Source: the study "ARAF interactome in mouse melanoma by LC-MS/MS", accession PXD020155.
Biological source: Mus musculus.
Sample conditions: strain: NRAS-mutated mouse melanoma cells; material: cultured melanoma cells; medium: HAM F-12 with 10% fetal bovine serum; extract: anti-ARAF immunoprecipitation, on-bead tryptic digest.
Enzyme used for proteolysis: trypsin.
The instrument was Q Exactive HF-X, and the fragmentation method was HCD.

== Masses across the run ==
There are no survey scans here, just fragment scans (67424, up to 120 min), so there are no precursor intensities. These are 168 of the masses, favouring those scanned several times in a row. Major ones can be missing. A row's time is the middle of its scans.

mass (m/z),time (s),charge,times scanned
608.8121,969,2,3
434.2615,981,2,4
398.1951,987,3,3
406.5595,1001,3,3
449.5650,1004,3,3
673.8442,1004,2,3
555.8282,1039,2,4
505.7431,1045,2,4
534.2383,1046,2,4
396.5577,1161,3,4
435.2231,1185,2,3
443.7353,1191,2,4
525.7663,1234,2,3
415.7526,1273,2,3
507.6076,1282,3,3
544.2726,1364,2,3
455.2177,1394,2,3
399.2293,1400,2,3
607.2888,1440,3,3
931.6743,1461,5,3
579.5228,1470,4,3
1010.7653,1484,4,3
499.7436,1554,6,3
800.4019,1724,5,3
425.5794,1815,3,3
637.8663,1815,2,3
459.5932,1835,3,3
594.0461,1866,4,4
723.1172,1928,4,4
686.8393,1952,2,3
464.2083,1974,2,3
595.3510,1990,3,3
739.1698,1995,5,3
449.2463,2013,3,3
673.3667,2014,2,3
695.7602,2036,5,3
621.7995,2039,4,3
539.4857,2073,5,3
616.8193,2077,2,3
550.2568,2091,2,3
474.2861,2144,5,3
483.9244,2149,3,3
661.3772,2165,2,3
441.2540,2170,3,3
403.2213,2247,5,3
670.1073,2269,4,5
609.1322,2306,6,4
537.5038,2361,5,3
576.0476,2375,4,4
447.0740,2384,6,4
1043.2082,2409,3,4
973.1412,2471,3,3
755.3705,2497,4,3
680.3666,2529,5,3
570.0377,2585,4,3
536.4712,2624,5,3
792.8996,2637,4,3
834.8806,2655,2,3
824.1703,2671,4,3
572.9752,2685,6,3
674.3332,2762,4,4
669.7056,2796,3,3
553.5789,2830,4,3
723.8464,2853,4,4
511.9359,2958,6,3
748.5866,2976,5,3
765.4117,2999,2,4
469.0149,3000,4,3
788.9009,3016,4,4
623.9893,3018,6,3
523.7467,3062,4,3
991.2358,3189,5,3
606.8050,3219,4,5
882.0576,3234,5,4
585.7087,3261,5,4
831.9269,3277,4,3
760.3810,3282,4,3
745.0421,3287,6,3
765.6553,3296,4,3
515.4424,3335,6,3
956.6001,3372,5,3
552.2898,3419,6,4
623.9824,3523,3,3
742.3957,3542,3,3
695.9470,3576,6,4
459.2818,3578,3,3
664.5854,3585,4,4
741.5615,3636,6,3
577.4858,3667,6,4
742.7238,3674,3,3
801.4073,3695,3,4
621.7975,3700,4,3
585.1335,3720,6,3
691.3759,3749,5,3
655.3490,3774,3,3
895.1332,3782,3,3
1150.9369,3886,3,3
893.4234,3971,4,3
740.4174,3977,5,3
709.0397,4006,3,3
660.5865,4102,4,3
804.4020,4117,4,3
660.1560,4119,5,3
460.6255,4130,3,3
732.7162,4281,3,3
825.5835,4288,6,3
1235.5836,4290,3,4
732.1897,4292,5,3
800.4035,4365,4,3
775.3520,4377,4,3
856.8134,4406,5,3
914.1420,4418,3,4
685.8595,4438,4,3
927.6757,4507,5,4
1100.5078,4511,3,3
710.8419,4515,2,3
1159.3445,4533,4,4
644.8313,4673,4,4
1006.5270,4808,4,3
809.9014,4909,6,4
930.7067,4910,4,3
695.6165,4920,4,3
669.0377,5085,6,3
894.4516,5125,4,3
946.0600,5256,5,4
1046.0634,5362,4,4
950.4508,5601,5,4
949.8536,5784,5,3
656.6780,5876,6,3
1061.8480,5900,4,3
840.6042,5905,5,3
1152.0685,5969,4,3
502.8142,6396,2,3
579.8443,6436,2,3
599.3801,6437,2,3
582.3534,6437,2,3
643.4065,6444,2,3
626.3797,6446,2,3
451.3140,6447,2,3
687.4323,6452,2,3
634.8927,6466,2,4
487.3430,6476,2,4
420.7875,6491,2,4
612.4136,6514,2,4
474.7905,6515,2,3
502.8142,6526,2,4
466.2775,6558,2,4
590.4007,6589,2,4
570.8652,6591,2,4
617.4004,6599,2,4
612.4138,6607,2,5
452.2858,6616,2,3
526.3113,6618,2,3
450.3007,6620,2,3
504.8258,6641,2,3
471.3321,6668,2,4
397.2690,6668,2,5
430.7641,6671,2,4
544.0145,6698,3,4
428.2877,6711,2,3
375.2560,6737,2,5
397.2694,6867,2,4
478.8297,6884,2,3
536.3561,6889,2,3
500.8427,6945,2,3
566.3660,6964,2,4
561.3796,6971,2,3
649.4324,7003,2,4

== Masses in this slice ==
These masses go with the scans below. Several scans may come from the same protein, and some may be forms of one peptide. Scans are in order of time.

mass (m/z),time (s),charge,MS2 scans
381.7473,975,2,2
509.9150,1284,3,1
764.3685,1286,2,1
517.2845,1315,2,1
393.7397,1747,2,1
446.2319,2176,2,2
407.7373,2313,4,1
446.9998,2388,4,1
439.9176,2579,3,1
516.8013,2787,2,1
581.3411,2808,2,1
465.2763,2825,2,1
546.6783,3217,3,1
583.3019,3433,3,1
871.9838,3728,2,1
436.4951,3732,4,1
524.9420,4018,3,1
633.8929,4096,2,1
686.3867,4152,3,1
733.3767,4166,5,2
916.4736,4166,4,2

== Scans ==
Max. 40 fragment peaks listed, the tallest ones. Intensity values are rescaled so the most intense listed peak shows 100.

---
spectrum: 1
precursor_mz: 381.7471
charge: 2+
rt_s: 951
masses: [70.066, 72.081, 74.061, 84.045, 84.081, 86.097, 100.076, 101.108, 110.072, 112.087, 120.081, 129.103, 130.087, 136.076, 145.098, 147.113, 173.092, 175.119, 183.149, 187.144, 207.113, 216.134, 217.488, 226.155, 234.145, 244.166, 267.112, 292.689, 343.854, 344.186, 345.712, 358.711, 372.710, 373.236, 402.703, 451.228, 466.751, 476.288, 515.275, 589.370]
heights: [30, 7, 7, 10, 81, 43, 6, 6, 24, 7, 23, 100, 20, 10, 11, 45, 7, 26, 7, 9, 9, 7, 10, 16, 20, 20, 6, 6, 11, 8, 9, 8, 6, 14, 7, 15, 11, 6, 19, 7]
Shortlist: unknown

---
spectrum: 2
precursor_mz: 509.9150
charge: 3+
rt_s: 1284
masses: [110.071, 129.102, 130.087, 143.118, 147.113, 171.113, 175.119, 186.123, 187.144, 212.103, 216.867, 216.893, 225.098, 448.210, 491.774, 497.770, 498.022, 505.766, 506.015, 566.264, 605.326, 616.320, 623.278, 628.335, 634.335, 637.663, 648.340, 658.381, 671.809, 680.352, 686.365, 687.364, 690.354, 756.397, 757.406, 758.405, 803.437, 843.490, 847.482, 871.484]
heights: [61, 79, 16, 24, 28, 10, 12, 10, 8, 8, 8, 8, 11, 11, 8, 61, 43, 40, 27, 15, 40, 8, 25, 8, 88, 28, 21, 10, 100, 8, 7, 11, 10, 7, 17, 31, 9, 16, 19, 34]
Shortlist:
#1 GKPNYFSDRGSGSR 90%
Protein: ATP-dependent RNA helicase DDX3Y (Ddx3y, Q62095)
Fragment assignments:
ion	m/z
y12^2	671.809
y11^2	623.278
y10^2	566.264
y1	175.119
y12^3	448.210
b2	186.123

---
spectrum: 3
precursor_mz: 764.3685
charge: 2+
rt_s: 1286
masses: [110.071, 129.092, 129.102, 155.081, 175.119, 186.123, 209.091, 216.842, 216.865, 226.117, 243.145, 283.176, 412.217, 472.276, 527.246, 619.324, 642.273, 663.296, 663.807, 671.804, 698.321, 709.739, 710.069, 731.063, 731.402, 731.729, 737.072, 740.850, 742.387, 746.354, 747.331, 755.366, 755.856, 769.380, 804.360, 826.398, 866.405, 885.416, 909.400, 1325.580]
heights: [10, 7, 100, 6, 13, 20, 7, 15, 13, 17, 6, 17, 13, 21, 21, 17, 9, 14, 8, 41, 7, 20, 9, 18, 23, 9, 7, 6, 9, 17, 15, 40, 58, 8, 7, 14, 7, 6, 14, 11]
Same neutral mass as scan 2, in a different charge state and at about the same time. The peaks in common include that scan's b2, y1 and y12^2.
Shortlist:
#1 GKPNYFSDRGSGSR 90%
Protein: ATP-dependent RNA helicase DDX3Y (Ddx3y, Q62095)
Fragment assignments:
ion	m/z
p-NH3^2	755.856
y12^2	671.804
p-H2O^2	755.366
b2	186.123
y6	619.324
b3	283.176
b8	909.400
y12-NH3^2	663.296
y1	175.119
y12-NH3	1325.580
y8-NH3	804.360

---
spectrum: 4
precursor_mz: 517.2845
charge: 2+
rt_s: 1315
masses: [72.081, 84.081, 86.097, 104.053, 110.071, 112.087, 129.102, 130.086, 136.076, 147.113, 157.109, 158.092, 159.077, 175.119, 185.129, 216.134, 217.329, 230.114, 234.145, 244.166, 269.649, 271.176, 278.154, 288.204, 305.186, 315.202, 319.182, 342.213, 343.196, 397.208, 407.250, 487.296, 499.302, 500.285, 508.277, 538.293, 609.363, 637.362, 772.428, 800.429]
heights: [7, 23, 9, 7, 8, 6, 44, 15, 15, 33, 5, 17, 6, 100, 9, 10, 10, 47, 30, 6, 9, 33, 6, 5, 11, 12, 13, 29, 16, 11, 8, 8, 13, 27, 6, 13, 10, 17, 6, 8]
Shortlist:
#1 RIHMVYSK 99%
Protein: U1 small nuclear ribonucleoprotein 70 kDa (Snrnp70, Q62376)
Fragment assignments:
ion	m/z
y1-H2O	129.102
y1	147.113
y2	234.145
Imm-K-NH3	84.081
b5	637.362
y1-NH3	130.086
Imm-Y	136.076
b4	538.293
b5^2	319.182
y3	397.208
a5	609.363
y2-H2O	216.134
Imm-L/I	86.097
b4^2	269.649
Imm-H	110.071
b3	407.250
b6	800.429
Imm-M	104.053
Imm-V	72.081
a6	772.428
p-H2O^2	508.277
Imm-R-NH3	112.087

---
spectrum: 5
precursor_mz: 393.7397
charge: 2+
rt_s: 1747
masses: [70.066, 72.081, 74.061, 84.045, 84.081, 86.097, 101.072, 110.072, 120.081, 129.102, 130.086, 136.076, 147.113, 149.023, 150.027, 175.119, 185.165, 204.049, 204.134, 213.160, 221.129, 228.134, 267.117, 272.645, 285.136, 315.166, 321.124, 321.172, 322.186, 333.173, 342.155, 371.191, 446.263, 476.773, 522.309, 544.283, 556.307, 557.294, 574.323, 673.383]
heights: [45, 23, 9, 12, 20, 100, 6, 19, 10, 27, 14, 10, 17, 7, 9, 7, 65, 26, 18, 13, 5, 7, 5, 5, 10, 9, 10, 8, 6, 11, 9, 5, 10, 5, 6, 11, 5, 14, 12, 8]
Shortlist:
#1 IVQLEGK 99%
Protein: Hyaluronan mediated motility receptor (Hmmr, Q00547)
Fragment assignments:
ion	m/z
Imm-L/I	86.097
a2	185.165
y1-H2O	129.102
Imm-V	72.081
Imm-K-NH3	84.081
y2	204.134
y1	147.113
y5-NH3	557.294
y1-NH3	130.086
b2	213.160
Imm-E-H2O	84.045
y5	574.323
y3	333.173
y4	446.263
y3-H2O	315.166
y6	673.383
int. VQ	228.134
Imm-Q	101.072
y5-H2O	556.307
int. QLE	371.191

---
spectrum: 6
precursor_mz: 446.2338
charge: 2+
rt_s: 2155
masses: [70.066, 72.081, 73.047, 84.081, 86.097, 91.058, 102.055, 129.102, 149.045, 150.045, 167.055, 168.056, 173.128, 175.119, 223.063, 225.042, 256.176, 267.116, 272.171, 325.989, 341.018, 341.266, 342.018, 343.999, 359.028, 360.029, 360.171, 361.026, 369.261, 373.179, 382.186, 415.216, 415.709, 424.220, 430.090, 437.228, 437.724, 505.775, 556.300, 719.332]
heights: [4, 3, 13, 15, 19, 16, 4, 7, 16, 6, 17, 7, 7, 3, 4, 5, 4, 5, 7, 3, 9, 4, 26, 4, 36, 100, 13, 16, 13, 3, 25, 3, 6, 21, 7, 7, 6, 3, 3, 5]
Shortlist: unidentified

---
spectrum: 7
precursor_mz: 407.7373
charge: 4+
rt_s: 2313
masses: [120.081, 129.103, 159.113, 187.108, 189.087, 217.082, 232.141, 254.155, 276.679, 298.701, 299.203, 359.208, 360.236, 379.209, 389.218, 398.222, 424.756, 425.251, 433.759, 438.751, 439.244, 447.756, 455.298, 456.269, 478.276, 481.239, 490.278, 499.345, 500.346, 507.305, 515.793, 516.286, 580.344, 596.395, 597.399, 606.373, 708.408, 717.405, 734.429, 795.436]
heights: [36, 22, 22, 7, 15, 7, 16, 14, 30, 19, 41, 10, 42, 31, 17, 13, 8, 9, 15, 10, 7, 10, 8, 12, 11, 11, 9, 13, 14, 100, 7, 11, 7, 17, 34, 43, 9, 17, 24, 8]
Shortlist:
#1 PSKGPLQSVQVFGRK 99%
Protein: Small ribosomal subunit protein uS9 (Rps16, P14131)
Fragment assignments:
ion	m/z
y4	507.305
y5	606.373
y3	360.236
Imm-F	120.081
y6	734.429
y1-H2O	129.103
int. SV-CO	159.113
b8-H2O^2	389.218
y6-NH3	717.405
y4^2	254.155
b8^2	398.222
y9-NH3^2	516.286
b9-H2O^2	438.751
y6-NH3^2	359.208
b9^2	447.756
y4-NH3	490.278
b7	708.408
b8	795.436
b9-NH3^2	439.244
b6	580.344
int. SV	187.108
y9-H2O^2	515.793

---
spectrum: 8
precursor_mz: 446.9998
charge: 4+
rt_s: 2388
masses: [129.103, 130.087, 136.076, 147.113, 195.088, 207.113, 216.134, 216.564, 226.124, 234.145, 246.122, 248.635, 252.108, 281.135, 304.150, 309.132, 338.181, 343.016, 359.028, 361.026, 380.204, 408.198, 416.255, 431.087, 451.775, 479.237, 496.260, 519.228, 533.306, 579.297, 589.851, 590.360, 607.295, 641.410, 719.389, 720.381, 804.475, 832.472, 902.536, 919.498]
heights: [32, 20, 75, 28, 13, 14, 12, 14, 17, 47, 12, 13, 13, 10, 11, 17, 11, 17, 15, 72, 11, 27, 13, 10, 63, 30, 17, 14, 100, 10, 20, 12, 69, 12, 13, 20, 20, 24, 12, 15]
Shortlist:
#1 GGGHVAQIYAIRQSISK 99%
Protein: Small ribosomal subunit protein uS9 (Rps16, P14131)
Fragment assignments:
ion	m/z
y9^2	533.306
Imm-Y	136.076
b7	607.295
y8^2	451.775
y2	234.145
y1-H2O	129.103
b6	479.237
y1	147.113
b5	408.198
b8	720.381
y10^2	589.851
y1-NH3	130.087
b4	309.132
y7^2	416.255
int. GH	195.088
int. GGH	252.108
y8	902.536
y2-H2O	216.134
a5	380.204
b7^2	304.150
a4	281.135
a7	579.297

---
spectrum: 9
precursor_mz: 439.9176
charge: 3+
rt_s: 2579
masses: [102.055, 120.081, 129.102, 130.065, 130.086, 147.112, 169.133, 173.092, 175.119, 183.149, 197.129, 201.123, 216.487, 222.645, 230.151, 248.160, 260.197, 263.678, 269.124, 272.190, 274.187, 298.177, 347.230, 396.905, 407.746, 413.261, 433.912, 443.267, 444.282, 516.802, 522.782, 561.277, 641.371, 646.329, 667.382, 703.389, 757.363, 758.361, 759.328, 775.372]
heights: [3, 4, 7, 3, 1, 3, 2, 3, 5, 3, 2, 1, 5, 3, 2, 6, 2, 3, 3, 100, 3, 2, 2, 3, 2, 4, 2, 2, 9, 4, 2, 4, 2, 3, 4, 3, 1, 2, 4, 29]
Shortlist:
#1 ERFAGVDIRVR 99%
Protein: Small ribosomal subunit protein uS9 (Rps16, P14131)
Fragment assignments:
ion	m/z
y4^2	272.190
b7	775.372
y1	175.119
y3-NH3	413.261
b5	561.277
y9^2	516.802
Imm-F	120.081
y4-NH3^2	263.678
y2	274.187
b2-NH3	269.124
y10^3	396.905
a1	102.055
y8^2	443.267
p-H2O^3	433.912
y5-NH3	641.371
b9^2	522.782
y7^2	407.746
b7-H2O	757.363

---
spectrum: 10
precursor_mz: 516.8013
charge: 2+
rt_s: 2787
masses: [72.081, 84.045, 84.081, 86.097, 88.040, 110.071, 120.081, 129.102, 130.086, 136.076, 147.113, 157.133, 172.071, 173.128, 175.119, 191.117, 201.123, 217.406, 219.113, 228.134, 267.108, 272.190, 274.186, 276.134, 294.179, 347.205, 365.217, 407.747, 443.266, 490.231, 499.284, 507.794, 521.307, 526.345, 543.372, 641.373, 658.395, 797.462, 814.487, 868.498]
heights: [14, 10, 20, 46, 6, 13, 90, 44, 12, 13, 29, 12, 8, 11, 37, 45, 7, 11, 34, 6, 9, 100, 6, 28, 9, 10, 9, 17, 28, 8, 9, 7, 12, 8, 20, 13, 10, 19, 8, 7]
Against scan 9, this peptide measures about 285.14 Da lighter. The peaks in common include that scan's y1, y2, y4^2, y7^2 and y8^2. Shifted by that mass: scan 9's b5 to 276.134 (b3 here), b7 to 490.231 (b5 here).
Shortlist:
#1 FAGVDIRVR 99%
Protein: Small ribosomal subunit protein uS9 (Rps16, P14131)
Fragment assignments:
ion	m/z
y4^2	272.190
Imm-F	120.081
Imm-L/I	86.097
a2	191.117
y1	175.119
b2	219.113
b3	276.134
y8^2	443.266
y4	543.372
y7-NH3	797.462
y7^2	407.747
Imm-V	72.081
y5-NH3	641.373
y5	658.395
b5	490.231
y4-NH3	526.345
y7	814.487
p-H2O^2	507.794
y8-NH3	868.498
y2	274.186
int. AGV	228.134
Imm-D	88.040

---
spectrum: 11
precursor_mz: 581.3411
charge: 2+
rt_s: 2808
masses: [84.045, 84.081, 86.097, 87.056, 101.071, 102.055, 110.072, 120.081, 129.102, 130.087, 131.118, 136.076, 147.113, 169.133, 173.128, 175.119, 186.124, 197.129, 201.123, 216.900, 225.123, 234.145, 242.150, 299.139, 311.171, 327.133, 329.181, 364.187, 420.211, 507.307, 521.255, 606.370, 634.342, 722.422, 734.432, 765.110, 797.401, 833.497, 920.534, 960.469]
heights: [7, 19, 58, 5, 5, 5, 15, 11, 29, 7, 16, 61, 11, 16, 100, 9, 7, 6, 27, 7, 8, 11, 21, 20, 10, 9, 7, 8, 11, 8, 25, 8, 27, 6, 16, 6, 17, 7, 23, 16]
Compared with scan 7, the neutral mass is about 466.25 Da lighter. Shared peaks include scan 7's y4, y5 and y6. Shifted by that mass: scan 7's b7 to 242.150 (b2 here), b8 to 329.181 (b3 here).
Shortlist:
#1 LQSVQVFGRK 99%
Protein: Small ribosomal subunit protein uS9 (Rps16, P14131)
Fragment assignments:
ion	m/z
Imm-L/I	86.097
y1-H2O	129.102
y8	920.534
b2	242.150
Imm-K-NH3	84.081
y6	734.432
Imm-F	120.081
y1	147.113
b3-H2O	311.171
y4	507.307
b2-NH3	225.123
y5	606.370
Imm-Q-NH3	84.045
y1-NH3	130.087
b3	329.181
y7	833.497
Imm-Q	101.071

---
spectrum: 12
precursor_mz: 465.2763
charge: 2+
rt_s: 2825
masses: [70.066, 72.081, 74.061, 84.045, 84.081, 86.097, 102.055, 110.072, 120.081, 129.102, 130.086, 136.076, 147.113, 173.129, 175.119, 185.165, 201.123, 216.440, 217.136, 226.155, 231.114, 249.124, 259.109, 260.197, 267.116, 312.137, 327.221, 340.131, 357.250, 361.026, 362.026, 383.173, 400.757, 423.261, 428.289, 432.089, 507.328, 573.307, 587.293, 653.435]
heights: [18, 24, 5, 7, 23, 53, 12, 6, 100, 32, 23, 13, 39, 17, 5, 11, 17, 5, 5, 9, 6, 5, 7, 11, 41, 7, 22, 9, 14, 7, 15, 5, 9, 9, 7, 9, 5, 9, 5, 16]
Shortlist:
#1 [Acetyl]-SFPKAPLK 99%
Protein: Hyaluronan mediated motility receptor (Hmmr, Q00547)
Fragment assignments:
ion	m/z
Imm-F	120.081
Imm-L/I	86.097
y1	147.113
y1-H2O	129.102
y1-NH3	130.086
Imm-K-NH3	84.081
y6^2	327.221
Imm-P	70.066
y6	653.435
y3	357.250
a1	102.055
y2	260.197
int. PK	226.155
y7^2	400.757
b5	573.307
b2-H2O	259.109
y4	428.289
int. PKAPL	507.328
a2	249.124

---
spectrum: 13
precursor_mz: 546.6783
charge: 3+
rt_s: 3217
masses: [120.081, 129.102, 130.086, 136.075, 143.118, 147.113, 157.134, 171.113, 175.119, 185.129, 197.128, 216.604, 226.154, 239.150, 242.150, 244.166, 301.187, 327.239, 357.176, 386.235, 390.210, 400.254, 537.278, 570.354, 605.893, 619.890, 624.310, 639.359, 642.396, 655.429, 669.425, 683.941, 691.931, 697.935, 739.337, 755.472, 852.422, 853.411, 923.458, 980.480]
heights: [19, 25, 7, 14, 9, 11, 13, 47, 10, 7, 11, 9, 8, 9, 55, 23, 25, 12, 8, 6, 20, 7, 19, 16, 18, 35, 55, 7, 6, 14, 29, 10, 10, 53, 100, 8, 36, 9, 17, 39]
Shortlist:
#1 VRVPYRVVGLVVGPK 99%
Protein: RNA-binding E3 ubiquitin-protein ligase MEX3C (Mex3c, Q05A36) (or a close relative)
Fragment assignments:
ion	m/z
b13^2	697.935
b11^2	619.890
y7	669.425
y3	301.187
y1-H2O	129.102
y2	244.166
b2-NH3^2	120.081
b10^2	570.354
Imm-Y	136.075
y1	147.113
y13^2	691.931
b2-NH3	239.150
y2-H2O	226.154
y4	400.254
y1-NH3	130.086
y12^2	642.396
b6^2	386.235
Likely interfering peptide: LGALDSFGSAR (2+, m/z 547.29): b2 171.113, y1 175.119, b3 242.150, y4 390.210, y5 537.278, y6 624.310, y7 739.337, y8 852.422, y9 923.458, y10 980.480

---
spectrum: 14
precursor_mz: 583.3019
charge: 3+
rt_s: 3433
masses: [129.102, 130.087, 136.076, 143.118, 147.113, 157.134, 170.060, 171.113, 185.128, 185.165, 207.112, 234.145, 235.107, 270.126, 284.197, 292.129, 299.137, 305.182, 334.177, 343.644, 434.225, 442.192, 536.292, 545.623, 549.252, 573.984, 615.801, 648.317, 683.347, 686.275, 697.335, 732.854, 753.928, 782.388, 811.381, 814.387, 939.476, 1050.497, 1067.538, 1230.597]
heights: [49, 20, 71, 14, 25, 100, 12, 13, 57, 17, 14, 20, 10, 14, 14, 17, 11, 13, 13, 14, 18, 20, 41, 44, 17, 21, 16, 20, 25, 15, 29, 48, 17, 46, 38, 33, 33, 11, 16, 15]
Shortlist:
#1 ALVAYYQKYVDEASK 99%
Protein: Small ribosomal subunit protein uS9 (Rps16, P14131)
Fragment assignments:
ion	m/z
a2	157.134
Imm-Y	136.076
b2	185.128
y1-H2O	129.102
y12^2	732.854
y13^2	782.388
y7	811.381
y8	939.476
y11^2	697.335
y1	147.113
y1-NH3	130.087
y6	648.317
y2	234.145
y4	434.225
y5	549.252
int. YQ	292.129
y9	1067.538
y10^2	615.801
y10	1230.597
int. VA-CO	143.118
int. AY-CO	207.112
b3	284.197
int. VA	171.113
int. VAY	334.177
y3	305.182
int. AY	235.107

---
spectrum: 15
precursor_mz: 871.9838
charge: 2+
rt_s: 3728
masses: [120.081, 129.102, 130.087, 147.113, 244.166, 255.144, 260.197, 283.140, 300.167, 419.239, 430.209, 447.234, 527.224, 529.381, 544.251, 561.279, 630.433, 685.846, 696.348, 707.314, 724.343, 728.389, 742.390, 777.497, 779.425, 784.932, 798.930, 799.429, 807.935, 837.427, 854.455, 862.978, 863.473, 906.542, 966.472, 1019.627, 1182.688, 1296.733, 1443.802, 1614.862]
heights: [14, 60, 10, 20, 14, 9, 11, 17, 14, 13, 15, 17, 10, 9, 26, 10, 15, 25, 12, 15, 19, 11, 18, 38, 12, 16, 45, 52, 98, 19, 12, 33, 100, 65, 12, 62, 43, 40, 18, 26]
Shortlist:
#1 KGNFNYIEFTRILK 99%
Protein: Myosin regulatory light chain 12B (Myl12b, Q3THE2)
Fragment assignments:
ion	m/z
p-NH3^2	863.473
y13^2	807.935
y7	906.542
y8	1019.627
y1-H2O	129.102
y13-NH3^2	799.429
b13^2	798.930
y9	1182.688
y10	1296.733
y6	777.497
p-H2O^2	862.978
b5-NH3	544.251
y13	1614.862
b11^2	685.846
y1	147.113
b7	837.427
b6	724.343
b12^2	742.390
y11	1443.802
b4	447.234
b3-NH3	283.140
y5	630.433
b6-NH3	707.314
b4-NH3	430.209
Imm-F	120.081
b3	300.167
a4	419.239
b8	966.472
y12^2	779.425
a6	696.348
y2	260.197
y1-NH3	130.087
b5	561.279
y4	529.381

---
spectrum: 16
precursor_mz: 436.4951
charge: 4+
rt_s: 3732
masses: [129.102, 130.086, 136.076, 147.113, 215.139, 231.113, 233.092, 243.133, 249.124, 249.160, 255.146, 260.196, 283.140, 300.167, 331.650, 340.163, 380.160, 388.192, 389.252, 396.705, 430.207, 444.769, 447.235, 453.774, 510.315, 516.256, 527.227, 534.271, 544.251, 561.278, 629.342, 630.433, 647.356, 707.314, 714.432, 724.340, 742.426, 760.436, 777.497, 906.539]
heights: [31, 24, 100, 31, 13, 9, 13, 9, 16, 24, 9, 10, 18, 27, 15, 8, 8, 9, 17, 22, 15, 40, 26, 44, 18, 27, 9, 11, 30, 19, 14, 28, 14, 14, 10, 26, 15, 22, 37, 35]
The same neutral mass as scan 15, in a different charge state and at about the same time. Recurring here: that scan's b4, b5, b6, y1, y2, y5, y6 and y7.
Shortlist:
#1 KGNFNYIEFTRILK 99%
Protein: Myosin regulatory light chain 12B (Myl12b, Q3THE2)
Fragment assignments:
ion	m/z
Imm-Y	136.076
y7^2	453.774
y7-H2O^2	444.769
y6	777.497
y7	906.539
y1-H2O	129.102
y1	147.113
b5-NH3	544.251
y5	630.433
b3	300.167
b4	447.235
b6	724.340
y1-NH3	130.086
b5	561.278
b3-NH3	283.140
y8^2	510.315
y6^2	389.252
int. FT	249.124
b4-NH3	430.207
b6-NH3	707.314
int. IE-CO	215.139
int. EFTR	534.271
y2	260.196
int. IE	243.133
int. FT-H2O	231.113

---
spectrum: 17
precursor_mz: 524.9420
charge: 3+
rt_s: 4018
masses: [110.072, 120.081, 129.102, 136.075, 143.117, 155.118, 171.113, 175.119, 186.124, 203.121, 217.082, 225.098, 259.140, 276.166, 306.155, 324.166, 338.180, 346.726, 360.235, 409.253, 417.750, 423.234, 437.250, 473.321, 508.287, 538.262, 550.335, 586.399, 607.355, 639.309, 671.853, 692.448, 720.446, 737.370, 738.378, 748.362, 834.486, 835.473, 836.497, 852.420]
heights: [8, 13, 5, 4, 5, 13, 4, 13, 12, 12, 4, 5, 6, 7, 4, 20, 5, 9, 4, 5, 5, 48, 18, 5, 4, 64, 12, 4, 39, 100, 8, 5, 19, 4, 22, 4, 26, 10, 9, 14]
Shortlist:
#1 VMEETFSYLLGRK 90%
Protein: Arginase-1 (Arg1, Q61176)
Fragment assignments:
ion	m/z
Imm-F	120.081
a2	203.121
y7	836.497
y11^2	671.853
y4	473.321
y1-H2O	129.102
y3	360.235
y12^2	737.370
y5	586.399
Imm-Y	136.075
Likely interfering peptide: VSHLLGINVTDFTR (3+, m/z 524.62): y1 175.119, y2 276.166, b3 324.166, y3 423.234, b4 437.250, y4 538.262, b5 550.335, b6 607.355, y5 639.309, y6 738.378, b8 834.486, y7 852.420

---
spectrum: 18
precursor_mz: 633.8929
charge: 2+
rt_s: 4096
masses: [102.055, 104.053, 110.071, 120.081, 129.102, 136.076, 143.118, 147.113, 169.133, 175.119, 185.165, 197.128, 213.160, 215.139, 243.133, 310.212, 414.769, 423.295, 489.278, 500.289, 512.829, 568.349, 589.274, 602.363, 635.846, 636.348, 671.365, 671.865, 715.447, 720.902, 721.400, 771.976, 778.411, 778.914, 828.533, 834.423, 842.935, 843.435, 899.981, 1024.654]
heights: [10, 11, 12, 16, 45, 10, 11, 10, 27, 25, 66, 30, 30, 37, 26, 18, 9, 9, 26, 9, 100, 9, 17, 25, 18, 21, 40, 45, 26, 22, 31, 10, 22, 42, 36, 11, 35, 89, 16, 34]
Shortlist:
#1 LEPVLLLGKER 99%
Protein: Small ribosomal subunit protein uS9 (Rps16, P14131)
Fragment assignments:
ion	m/z
y9^2	512.829
a2	215.139
y7	828.533
y9	1024.654
y6	715.447
b2	243.133
y4	489.278
y5	602.363
y1	175.119
int. PVL	310.212
Imm-E	102.055
int. PVLL	423.295
y10-H2O^2	568.349
y7^2	414.769

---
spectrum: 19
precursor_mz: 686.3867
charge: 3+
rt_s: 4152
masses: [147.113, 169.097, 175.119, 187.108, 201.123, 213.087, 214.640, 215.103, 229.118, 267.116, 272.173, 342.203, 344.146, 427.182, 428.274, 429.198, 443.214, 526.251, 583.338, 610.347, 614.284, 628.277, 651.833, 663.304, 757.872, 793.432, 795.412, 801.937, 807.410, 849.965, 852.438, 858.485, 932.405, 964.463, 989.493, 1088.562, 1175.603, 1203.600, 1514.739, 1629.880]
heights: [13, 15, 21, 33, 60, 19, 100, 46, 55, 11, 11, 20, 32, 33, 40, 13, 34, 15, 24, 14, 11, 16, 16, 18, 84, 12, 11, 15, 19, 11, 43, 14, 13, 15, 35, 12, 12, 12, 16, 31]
Shortlist:
#1 DILIQYDRTLLVADPRR 90%
Protein: Small ribosomal subunit protein uS9 (Rps16, P14131)
Fragment assignments:
ion	m/z
y3^2	214.640
a2	201.123
b2	229.118
y3	428.274
b14	1629.880
b5	583.338
y1	175.119
b3	342.203
y13^2	801.937
y14^2	858.485
y15^3	610.347
y13-NH3^2	793.432
y14-NH3^2	849.965
Likely interfering peptide: VDIDVPDVDVHGPDWHLK (3+, m/z 686.01): y1 147.113, b2 215.103, b4 443.214, y6 795.412, y7 852.438, y8 989.493, y9 1088.562, y13 1514.739

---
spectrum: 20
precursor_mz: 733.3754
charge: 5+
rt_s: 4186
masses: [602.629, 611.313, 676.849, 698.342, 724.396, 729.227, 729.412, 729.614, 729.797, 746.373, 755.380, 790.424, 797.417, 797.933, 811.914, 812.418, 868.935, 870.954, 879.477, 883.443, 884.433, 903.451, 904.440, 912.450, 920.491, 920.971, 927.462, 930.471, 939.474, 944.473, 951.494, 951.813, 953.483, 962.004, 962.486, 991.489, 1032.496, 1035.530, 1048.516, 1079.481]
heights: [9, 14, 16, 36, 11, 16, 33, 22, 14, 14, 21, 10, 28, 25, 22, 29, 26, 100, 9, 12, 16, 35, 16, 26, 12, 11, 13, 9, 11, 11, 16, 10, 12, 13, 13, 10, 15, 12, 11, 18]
Shortlist:
#1 GRPEQLGSPLHSSYLNSVFQLQRGEALSSSVYR 90%
Protein: Zinc finger CCHC domain-containing protein 24 (Zcchc24, B2RVL6)
Fragment assignments:
ion	m/z
y15^2	870.954
y6	698.342
b17-H2O^2	903.451
b15^2 isotope	812.418
y14^2	797.417
b17^2	912.450
b16^2	868.935
b15^2	811.914
b14^2	755.380
y12^2	676.849
b26^3	951.494
b14-H2O^2	746.373
y5	611.313
b18^2	962.004
y16^2	920.491
b18-NH3^2	953.483
b19^2	1035.530
y13-H2O^2	724.396

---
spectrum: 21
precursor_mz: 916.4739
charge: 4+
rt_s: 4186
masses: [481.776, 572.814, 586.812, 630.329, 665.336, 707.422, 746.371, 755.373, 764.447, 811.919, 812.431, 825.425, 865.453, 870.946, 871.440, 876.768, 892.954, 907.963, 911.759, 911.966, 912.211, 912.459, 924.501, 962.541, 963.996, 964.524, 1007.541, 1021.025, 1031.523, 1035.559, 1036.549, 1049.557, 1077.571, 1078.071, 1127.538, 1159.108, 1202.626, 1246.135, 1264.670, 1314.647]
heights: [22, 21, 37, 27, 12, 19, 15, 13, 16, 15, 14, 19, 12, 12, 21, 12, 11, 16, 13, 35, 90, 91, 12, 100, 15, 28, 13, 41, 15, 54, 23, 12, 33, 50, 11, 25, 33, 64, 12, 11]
The same neutral mass as scan 20, in a different charge state and at about the same time. The peaks in common include that scan's b14^2, b15^2, b17^2 and y15^2.
Shortlist:
#1 GRPEQLGSPLHSSYLNSVFQLQRGEALSSSVYR 90%
Protein: Zinc finger CCHC domain-containing protein 24 (Zcchc24, B2RVL6)
Fragment assignments:
ion	m/z
b17^2	912.459
p-NH3^4	912.211
y22^2	1246.135
b10	1035.559
y19^2 isotope	1078.071
y18^2	1021.025
b11^2	586.812
p-H2O^4	911.966
y21^2	1202.626
y19^2	1077.571
b12^2	630.329
y20^2	1159.108
y15^2 isotope	871.440
b8	825.425
b14-H2O^2	746.371
b15^2	811.919
y17^2	963.996
b14^2	755.373
y8-NH3	865.453
y23^3	876.768
b13-NH3^2	665.336
y15^2	870.946
y23^2	1314.647

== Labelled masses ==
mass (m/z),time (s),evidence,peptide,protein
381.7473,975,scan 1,no label,-
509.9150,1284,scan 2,GKPNYFSDRGSGSR,Ddx3y
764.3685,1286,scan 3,GKPNYFSDRGSGSR,Ddx3y
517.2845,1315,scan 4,RIHMVYSK,Snrnp70
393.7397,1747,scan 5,IVQLEGK,Hmmr
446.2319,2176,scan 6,no label,-
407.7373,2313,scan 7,PSKGPLQSVQVFGRK,Rps16
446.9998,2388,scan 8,GGGHVAQIYAIRQSISK,Rps16
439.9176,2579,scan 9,ERFAGVDIRVR,Rps16
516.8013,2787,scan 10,FAGVDIRVR,Rps16
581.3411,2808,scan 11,LQSVQVFGRK,Rps16
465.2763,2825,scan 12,[Acetyl]-SFPKAPLK,Hmmr
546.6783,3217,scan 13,VRVPYRVVGLVVGPK,Mex3c (or a close relative)
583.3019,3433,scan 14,ALVAYYQKYVDEASK,Rps16
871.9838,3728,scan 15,KGNFNYIEFTRILK,Myl12b
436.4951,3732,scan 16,KGNFNYIEFTRILK,Myl12b
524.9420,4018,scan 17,VMEETFSYLLGRK,Arg1
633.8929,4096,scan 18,LEPVLLLGKER,Rps16
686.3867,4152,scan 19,DILIQYDRTLLVADPRR,Rps16
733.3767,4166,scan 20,GRPEQLGSPLHSSYLNSVFQLQRGEALSSSVYR,Zcchc24
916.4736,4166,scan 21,GRPEQLGSPLHSSYLNSVFQLQRGEALSSSVYR,Zcchc24

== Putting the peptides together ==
- Scans 5 and 12: 2 peptides of Hyaluronan mediated motility receptor (Hmmr, Q00547). These scans cover residues 2-9 and 210-216 of its 794 residues.
- Scans 7, 8, 9, 10, 11, 14, 18 and 19: 8 peptides of Small ribosomal subunit protein uS9 (Rps16, P14131). These scans cover residues 2-16, 52-71, 74-105 and 110-126 of its 146 residues.